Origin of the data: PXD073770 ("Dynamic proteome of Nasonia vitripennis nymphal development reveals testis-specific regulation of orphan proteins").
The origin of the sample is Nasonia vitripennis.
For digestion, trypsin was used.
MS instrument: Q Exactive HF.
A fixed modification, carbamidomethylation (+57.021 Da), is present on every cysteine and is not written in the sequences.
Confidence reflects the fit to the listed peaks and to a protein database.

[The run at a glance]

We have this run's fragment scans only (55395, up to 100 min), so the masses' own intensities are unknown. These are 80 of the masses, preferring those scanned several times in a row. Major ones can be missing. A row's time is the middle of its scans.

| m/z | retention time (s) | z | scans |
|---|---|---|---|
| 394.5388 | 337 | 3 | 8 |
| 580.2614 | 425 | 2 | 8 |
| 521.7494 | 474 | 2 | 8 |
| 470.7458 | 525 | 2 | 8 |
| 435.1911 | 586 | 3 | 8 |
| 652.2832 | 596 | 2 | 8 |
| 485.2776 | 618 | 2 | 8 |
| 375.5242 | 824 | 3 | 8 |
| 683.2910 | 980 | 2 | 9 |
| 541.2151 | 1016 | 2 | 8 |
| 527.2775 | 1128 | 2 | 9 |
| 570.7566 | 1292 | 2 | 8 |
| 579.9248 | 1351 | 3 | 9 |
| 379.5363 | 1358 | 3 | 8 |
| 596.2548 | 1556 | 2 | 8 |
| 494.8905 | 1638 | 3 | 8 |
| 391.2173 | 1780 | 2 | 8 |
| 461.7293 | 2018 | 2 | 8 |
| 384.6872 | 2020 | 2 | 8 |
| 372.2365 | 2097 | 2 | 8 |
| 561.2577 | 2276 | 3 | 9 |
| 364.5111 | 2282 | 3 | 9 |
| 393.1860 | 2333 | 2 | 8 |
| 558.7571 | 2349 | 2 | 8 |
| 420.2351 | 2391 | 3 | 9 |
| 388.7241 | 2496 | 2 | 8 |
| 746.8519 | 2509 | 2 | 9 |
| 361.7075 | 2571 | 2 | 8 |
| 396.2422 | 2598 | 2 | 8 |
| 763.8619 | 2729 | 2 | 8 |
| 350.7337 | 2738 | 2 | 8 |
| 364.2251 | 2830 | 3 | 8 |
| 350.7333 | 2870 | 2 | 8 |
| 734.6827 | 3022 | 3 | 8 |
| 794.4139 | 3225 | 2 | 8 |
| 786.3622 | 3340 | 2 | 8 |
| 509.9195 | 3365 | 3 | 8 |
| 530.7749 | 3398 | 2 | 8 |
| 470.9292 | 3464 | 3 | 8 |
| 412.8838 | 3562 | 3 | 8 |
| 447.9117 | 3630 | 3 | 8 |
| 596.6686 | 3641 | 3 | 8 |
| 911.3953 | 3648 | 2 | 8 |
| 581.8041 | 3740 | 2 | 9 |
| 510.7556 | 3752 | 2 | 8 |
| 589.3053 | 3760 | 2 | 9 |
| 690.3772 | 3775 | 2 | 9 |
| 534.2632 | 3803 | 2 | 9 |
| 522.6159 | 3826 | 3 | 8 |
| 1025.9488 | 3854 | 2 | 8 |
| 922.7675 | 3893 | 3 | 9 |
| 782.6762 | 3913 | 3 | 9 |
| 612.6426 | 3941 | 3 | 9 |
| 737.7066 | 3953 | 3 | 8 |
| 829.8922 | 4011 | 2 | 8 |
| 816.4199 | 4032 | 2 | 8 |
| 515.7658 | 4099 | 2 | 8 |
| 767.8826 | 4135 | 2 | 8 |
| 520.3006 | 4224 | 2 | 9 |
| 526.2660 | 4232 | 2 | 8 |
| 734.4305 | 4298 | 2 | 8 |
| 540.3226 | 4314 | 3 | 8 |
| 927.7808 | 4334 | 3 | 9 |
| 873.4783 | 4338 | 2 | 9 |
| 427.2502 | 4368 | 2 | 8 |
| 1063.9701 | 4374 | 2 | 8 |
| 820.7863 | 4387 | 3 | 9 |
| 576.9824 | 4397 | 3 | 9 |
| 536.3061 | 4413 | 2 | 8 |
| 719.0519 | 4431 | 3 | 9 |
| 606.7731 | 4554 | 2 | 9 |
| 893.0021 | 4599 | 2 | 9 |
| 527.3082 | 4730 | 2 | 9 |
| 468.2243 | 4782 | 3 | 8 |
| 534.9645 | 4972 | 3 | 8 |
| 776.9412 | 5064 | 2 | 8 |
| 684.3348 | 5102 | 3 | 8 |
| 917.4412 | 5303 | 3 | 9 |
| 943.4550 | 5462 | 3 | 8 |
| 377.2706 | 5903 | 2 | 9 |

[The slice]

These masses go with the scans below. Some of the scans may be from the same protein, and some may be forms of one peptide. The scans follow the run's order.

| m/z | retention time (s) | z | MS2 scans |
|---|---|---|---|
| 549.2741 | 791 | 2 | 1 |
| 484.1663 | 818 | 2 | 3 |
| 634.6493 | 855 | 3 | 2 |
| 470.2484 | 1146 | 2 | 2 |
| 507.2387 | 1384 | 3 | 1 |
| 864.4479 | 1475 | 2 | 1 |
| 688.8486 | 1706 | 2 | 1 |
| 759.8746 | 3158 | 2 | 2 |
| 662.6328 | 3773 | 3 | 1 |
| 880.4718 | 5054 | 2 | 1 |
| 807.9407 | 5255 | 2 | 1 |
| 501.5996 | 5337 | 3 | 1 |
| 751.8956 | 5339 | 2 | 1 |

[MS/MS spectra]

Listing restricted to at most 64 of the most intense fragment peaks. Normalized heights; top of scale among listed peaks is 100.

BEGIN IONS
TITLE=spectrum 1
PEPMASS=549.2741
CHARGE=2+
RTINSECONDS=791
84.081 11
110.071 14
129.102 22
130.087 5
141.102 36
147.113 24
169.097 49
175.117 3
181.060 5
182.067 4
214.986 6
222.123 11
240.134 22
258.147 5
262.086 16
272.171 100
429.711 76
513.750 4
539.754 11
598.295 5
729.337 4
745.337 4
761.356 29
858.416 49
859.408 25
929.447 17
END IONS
Peak assignments:
84.081: K-NH3 immonium
129.102: y1-H2O+
130.087: y1-NH3+
141.102: a2+
147.113: y1+
169.097: b2+
222.123: b3-H2O+
240.134: b3+
258.147: y2-NH3+
262.086: int TC
429.711: y7++
513.750: y9++
761.356: y6+
858.416: y7+
929.447: y8+
Call: APAPPTCQQK (99%)

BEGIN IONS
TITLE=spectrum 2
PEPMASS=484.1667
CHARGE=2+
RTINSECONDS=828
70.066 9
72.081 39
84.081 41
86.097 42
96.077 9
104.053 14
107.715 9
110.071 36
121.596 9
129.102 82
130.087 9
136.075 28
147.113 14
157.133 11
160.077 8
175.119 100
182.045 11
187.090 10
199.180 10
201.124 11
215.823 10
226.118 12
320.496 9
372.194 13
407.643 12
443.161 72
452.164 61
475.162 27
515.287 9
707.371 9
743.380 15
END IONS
Peak assignments: -
Call: no reliable match

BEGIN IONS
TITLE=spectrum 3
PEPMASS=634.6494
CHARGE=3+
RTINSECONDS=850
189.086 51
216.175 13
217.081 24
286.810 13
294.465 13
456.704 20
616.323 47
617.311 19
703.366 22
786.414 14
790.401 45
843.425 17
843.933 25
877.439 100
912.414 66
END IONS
Peak assignments:
189.086: a2+
217.081: b2+
456.704: b8++
703.366: y6+
790.401: y7+
843.425: y15++
843.933: y15++ 13C
877.439: y8+
912.414: b8+
Call: SEDQRPQAISSSSERPK (90%)

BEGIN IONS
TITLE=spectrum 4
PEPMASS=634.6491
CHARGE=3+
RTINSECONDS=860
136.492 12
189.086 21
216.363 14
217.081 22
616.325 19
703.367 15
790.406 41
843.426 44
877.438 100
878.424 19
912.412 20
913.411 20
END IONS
The same precursor as scan 3 and at about the same time. Recurring here: scan 3's b2+, b8+, y6+, y7+, y8+ and y15++.
Peak assignments:
189.086: a2+
217.081: b2+
703.367: y6+
790.406: y7+
843.426: y15++
877.438: y8+
878.424: b16++
912.412: b8+
913.411: b8+ 13C
Call: SEDQRPQAISSSSERPK (90%)

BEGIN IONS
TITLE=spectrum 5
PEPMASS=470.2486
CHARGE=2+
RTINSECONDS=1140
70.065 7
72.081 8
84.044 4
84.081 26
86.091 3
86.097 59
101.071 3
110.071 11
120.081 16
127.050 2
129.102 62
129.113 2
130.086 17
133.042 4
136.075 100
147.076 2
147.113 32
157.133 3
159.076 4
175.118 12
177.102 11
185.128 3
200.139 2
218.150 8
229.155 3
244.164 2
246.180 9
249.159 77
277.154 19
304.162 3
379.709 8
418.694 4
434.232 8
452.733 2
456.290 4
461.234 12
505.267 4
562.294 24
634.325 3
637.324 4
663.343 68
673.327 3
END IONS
Peak assignments:
86.097: L/I immonium
129.113: R immonium
136.075: Y immonium
159.076: int TG
175.118: y1+
249.159: a2+
277.154: b2+
379.709: y8-H2O++
434.232: y4+
461.234: prec-H2O++
505.267: y5+
562.294: y6+
663.343: y7+
Call: YLTGASTAR (99%)

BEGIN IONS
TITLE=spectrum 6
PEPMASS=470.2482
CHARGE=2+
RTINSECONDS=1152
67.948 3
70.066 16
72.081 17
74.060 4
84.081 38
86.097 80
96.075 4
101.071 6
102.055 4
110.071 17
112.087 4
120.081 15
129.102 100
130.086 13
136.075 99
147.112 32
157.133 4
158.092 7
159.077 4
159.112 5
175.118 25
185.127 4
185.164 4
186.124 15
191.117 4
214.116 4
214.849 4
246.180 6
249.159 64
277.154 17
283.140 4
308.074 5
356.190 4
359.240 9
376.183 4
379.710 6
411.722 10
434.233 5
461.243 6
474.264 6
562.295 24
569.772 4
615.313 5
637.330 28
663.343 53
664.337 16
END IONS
The same precursor as scan 5 and at about the same time. Recurring here: that scan's b2+, y1+, y4+, y6+ and y7+.
Peak assignments:
74.060: T immonium
86.097: L/I immonium
112.087: R-NH3 immonium
136.075: Y immonium
158.092: y1-NH3+
159.077: int TG
175.118: y1+
249.159: a2+
277.154: b2+
379.710: y8-H2O++
434.233: y4+
461.243: prec-H2O++
562.295: y6+
663.343: y7+
Call: YLTGASTAR (95%)

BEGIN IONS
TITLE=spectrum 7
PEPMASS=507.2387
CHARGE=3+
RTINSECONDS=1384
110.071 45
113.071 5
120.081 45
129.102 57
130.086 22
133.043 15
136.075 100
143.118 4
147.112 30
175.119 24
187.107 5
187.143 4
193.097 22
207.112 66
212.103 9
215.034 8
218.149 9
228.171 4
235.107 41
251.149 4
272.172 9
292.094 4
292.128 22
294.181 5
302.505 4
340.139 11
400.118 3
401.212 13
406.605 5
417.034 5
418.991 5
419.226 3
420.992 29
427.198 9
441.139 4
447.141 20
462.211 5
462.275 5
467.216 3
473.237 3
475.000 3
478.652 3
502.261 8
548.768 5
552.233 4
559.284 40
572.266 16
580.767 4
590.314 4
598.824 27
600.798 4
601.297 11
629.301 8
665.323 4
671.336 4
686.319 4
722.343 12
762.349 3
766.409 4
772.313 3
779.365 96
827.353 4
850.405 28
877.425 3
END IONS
Peak assignments:
110.071: H immonium
120.081: F immonium
129.102: y1-H2O+
130.086: y1-NH3+
147.112: y1+
235.107: a2+
572.266: y10++
590.314: y5+
686.319: y12++
877.425: y8+
Call: FDLHESEAKDAEK isolated at M+1 (75%)

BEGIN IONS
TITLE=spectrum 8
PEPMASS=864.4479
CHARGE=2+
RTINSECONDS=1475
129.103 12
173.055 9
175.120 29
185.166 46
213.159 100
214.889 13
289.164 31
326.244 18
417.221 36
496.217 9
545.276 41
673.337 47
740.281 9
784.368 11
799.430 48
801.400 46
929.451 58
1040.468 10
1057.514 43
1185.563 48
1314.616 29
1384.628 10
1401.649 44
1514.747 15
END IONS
Peak assignments:
175.120: y1+
185.166: a2+
213.159: b2+
289.164: y2+
326.244: b3+
417.221: y3+
545.276: y4+
673.337: y5+
784.368: y6-NH3+
801.400: y6+
929.451: y7+
1057.514: y8+
1185.563: y9+
1314.616: y10+
1384.628: y11-NH3+
1401.649: y11+
1514.747: y12+
Call: IVLSEQQQQQQQNR isolated at M+1 (99%)

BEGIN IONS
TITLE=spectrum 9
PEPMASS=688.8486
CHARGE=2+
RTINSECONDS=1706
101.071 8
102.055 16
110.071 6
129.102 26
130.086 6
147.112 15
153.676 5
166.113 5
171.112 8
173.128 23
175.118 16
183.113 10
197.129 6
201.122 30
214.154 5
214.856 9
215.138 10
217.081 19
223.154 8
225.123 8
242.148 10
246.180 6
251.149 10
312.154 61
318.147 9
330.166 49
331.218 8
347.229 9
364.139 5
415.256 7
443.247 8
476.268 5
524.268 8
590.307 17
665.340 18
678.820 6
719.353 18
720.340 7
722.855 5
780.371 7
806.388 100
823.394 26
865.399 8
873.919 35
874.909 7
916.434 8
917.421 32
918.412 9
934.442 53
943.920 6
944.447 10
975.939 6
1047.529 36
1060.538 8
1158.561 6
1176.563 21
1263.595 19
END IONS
Peak assignments:
101.071: Q immonium
102.055: E immonium
129.102: y1-H2O+
130.086: y1-NH3+
147.112: y1+
173.128: a2+
183.113: b2-H2O+
201.122: b2+
214.154: int LQ-CO
217.081: int SE
242.148: int LQ
246.180: y2+
312.154: b3-H2O+
330.166: b3+
347.229: y3+
443.247: b4+
476.268: y4+
524.268: y9++
590.307: y5+
719.353: y6+
806.388: y7+
916.434: y8-H2O+
917.421: y8-NH3+
934.442: y8+
1047.529: y9+
1158.561: y10-H2O+
1176.563: y10+
1263.595: y11+
Call: ISELQSENETVK (99%)

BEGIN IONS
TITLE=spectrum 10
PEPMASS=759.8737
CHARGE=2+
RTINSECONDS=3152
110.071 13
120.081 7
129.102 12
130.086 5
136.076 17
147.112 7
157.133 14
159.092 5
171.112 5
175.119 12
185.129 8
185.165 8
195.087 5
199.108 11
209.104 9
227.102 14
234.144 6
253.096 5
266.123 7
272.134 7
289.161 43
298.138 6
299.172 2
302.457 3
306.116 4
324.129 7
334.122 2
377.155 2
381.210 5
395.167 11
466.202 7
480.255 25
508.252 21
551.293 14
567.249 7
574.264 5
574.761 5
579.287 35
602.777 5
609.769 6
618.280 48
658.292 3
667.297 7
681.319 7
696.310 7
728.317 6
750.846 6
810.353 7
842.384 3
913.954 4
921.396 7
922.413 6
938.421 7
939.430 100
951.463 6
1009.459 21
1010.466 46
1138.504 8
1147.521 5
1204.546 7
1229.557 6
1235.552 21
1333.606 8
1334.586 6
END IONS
Peak assignments:
120.081: F immonium
129.102: y1-H2O+
130.086: y1-NH3+
147.112: y1+
171.112: b2+
234.144: y2+
298.138: int PEA
381.210: y3+
609.769: y11-NH3++
618.280: y11++
681.319: y6+
810.353: y7+
921.396: y8-NH3+
938.421: y8+
1009.459: y9+
1138.504: y10+
1235.552: y11+
Call: LGLPEAQEGNEFSK (99%)

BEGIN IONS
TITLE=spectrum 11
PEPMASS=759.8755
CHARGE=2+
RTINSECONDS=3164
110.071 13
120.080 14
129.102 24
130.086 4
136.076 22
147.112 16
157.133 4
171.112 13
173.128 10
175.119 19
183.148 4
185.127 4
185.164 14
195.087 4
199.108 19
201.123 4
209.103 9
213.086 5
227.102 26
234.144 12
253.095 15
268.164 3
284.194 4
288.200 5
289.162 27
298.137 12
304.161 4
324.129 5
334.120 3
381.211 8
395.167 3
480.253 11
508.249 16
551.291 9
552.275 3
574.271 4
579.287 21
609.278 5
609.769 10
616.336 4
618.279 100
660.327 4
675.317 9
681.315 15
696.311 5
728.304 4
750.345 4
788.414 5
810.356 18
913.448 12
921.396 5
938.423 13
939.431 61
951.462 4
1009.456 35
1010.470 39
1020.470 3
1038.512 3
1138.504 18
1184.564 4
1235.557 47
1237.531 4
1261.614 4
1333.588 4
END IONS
Same precursor as scan 10 and at about the same time. Recurring here: scan 10's y3+, y6+, y7+, y8+, y9+, y10+, y11+ and y11++.
Peak assignments:
120.080: F immonium
129.102: y1-H2O+
130.086: y1-NH3+
147.112: y1+
171.112: b2+
199.108: int PE-CO
227.102: int PE
234.144: y2+
268.164: int GLP
284.194: b3+
298.137: int PEA
381.211: y3+
609.278: y11-H2O++
609.769: y11-NH3++
618.279: y11++
681.315: y6+
810.356: y7+
921.396: y8-NH3+
938.423: y8+
1009.456: y9+
1138.504: y10+
1235.557: y11+
Call: LGLPEAQEGNEFSK (99%)

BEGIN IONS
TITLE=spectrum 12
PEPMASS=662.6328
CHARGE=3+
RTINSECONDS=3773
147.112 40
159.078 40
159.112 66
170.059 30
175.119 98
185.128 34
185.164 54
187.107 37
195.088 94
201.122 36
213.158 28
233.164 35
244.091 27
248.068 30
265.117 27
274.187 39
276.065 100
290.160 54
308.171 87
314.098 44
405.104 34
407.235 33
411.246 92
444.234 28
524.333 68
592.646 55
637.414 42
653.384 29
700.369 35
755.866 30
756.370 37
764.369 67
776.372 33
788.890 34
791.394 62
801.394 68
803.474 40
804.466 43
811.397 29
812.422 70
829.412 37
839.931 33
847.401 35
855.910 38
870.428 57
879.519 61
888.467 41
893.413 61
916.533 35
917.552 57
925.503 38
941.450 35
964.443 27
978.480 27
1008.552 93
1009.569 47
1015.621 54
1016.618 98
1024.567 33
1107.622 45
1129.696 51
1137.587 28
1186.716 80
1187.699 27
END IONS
Peak assignments:
175.119: y1+
248.068: a2+
274.187: y2+
276.065: b2+
405.104: b3+
411.246: y3+
524.333: y4+
637.414: y5+
755.866: y12++
756.370: y12++ 13C
791.394: y13++
847.401: y14-NH3++
855.910: y14++
879.519: y7+
1008.552: y8+
1107.622: y9+
Call: DCEACDQVENQLLHVR (99%)

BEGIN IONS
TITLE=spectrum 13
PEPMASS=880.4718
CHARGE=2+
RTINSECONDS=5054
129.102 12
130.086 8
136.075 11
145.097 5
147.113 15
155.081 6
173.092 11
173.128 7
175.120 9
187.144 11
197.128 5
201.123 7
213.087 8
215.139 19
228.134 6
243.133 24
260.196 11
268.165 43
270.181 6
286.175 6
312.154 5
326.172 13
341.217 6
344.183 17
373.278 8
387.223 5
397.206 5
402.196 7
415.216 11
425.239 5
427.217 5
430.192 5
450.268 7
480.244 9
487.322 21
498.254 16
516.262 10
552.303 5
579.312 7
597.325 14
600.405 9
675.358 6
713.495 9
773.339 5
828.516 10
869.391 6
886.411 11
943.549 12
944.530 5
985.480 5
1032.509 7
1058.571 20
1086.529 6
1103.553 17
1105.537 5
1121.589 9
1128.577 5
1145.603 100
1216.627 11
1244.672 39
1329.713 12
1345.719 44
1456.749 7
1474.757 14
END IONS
Peak assignments:
129.102: y1-H2O+
130.086: y1-NH3+
145.097: a2+
147.113: y1+
155.081: b2-H2O+
173.092: b2+
173.128: int TV-CO
187.144: int TL-CO
197.128: int TL-H2O
201.123: int TV
215.139: int TL
228.134: int LN
243.133: int LE
260.196: y2+
268.165: b3-H2O+
286.175: b3+
326.172: int TLE-H2O
341.217: int LLN
344.183: int TLE
373.278: y3+
387.223: a4+
397.206: b4-H2O+
415.216: b4+
487.322: y4+
498.254: b5-H2O+
516.262: b5+
597.325: b6-H2O+
600.405: y5+
713.495: y6+
828.516: y7+
943.549: y8+
1058.571: y9+
1128.577: y10-NH3+
1145.603: y10+
1244.672: y11+
1345.719: y12+
1456.749: y13-H2O+
1474.757: y13+
Call: ATLETVSDDDLLNLIK (99%)

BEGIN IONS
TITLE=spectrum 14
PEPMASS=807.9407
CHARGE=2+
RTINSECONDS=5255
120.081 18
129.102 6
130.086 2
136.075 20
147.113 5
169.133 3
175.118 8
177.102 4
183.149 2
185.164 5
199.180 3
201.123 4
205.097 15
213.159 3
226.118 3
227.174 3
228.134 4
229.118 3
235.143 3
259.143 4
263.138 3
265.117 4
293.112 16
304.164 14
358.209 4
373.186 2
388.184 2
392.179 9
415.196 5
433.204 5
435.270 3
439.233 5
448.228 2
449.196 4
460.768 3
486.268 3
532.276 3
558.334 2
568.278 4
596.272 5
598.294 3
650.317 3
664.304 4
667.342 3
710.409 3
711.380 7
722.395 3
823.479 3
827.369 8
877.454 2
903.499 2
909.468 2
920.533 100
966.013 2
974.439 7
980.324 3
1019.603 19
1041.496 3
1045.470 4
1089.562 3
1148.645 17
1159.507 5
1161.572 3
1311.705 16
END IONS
Peak assignments:
120.081: F immonium
136.075: Y immonium
175.118: y1+
177.102: a2+
199.180: int IL-CO
201.123: int EV-CO
205.097: b2+
226.118: int PQ
227.174: int IL
229.118: int EV
235.143: int VY-CO
263.138: int VY
265.117: int YE-CO
293.112: int YE
304.164: b3+
373.186: int PQF
392.179: int VYE
435.270: y3+
460.768: y7++
486.268: int PQFI
568.278: a5+
596.272: b5+
823.479: y6+
903.499: y7-NH3+
920.533: y7+
1019.603: y8+
1148.645: y9+
1311.705: y10+
Call: FGVYEVPQFILFR (99%)

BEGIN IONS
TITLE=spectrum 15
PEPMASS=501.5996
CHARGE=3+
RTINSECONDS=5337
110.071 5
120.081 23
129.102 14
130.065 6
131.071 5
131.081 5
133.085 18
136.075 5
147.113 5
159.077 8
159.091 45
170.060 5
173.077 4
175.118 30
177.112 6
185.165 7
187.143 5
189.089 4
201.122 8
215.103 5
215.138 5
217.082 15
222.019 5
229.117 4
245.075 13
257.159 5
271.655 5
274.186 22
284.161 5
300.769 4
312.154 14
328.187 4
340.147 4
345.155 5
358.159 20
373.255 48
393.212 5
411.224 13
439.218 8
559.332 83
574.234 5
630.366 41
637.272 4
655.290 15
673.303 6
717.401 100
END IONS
Peak assignments:
131.081: int SA-CO
159.077: int SA
159.091: W immonium
175.118: y1+
187.143: int TL-CO
201.122: int LS
215.103: int VD
215.138: int TL
217.082: a2+
229.117: int DL
245.075: b2+
257.159: y2-NH3+
271.655: y4-NH3++
274.186: y2+
328.187: int DLV
340.147: b3-H2O+
345.155: int SAW
358.159: b3+
373.255: y3+
439.218: b4-H2O+
559.332: y4+
630.366: y5+
655.290: b6-H2O+
673.303: b6+
717.401: y6+
Call: EDLVDTLSAWVVR (99%)

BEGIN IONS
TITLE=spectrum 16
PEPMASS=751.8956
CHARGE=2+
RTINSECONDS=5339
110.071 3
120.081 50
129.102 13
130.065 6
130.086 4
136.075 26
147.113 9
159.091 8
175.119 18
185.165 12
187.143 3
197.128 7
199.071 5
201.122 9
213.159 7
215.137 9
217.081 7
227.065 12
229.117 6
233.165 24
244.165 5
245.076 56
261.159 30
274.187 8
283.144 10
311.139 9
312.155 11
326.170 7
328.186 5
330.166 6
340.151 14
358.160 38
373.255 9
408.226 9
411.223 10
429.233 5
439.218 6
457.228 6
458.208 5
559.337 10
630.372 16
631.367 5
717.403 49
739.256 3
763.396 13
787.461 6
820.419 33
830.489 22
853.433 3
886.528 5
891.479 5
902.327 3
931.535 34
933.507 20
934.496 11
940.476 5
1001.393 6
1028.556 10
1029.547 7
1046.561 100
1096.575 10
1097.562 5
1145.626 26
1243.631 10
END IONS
Same neutral mass as scan 15, in a different charge state and at about the same time. The peaks in common include that scan's b2+, b3+, y1+, y2+, y3+, y4+, y5+ and y6+.
Peak assignments:
159.091: W immonium
175.119: y1+
185.165: int LV-CO
187.143: int TL-CO
197.128: int TL-H2O
201.122: int LS
213.159: int LV
215.137: int TL
217.081: a2+
227.065: b2-H2O+
229.117: int DL
245.076: b2+
274.187: y2+
328.186: int DLV
330.166: a3+
340.151: b3-H2O+
358.160: b3+
373.255: y3+
429.233: a4+
439.218: b4-H2O+
457.228: b4+
559.337: y4+
630.372: y5+
717.403: y6+
830.489: y7+
931.535: y8+
1028.556: y9-H2O+
1046.561: y9+
1145.626: y10+
Call: EDLVDTLSAWVVR (99%)

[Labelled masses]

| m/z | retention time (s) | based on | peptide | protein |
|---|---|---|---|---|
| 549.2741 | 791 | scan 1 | APAPPTCQQK | Uncharacterized protein (A0A7M7H9D2) |
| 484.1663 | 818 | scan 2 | not assigned | - |
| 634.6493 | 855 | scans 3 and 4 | SEDQRPQAISSSSERPK | Uncharacterized protein (A0A7M7H9D2) |
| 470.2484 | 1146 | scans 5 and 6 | YLTGASTAR | Thioredoxin domain-containing protein (A0A7M7G6W8) |
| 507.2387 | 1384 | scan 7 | FDLHESEAKDAEK isolated at M+1 (uncertain) | Uncharacterized protein (A0A7M7H9D2), if the peptide is right |
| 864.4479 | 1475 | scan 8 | IVLSEQQQQQQQNR isolated at M+1 | Uncharacterized protein (A0A7M7H9D2) |
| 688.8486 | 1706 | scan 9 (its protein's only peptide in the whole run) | ISELQSENETVK | OBP69 (rests on one peptide) |
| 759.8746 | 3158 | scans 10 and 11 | LGLPEAQEGNEFSK | Uncharacterized protein (A0A7M7H9D2) |
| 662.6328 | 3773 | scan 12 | DCEACDQVENQLLHVR | Thioredoxin domain-containing protein (A0A7M7G6W8) |
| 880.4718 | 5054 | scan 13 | ATLETVSDDDLLNLIK | Thioredoxin domain-containing protein (A0A7M7G6W8) |
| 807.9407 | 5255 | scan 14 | FGVYEVPQFILFR | Thioredoxin domain-containing protein (A0A7M7G6W8) |
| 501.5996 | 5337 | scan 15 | EDLVDTLSAWVVR | Thioredoxin domain-containing protein (A0A7M7G6W8) |
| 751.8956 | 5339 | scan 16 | EDLVDTLSAWVVR | Thioredoxin domain-containing protein (A0A7M7G6W8) |

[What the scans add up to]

- Scans 1, 3, 4, 8, 10 and 11: 4 peptides of Uncharacterized protein (A0A7M7H9D2). These scans cover residues 401-410, 436-449, 499-515 and 639-652 of its 706 residues. Scan 7 may belong here too.
- Scans 5, 6, 12, 13, 14, 15 and 16: 5 peptides of Thioredoxin domain-containing protein (100121961, A0A7M7G6W8). These scans cover residues 19-34, 47-75, 187-195 and 197-209 of its 298 residues.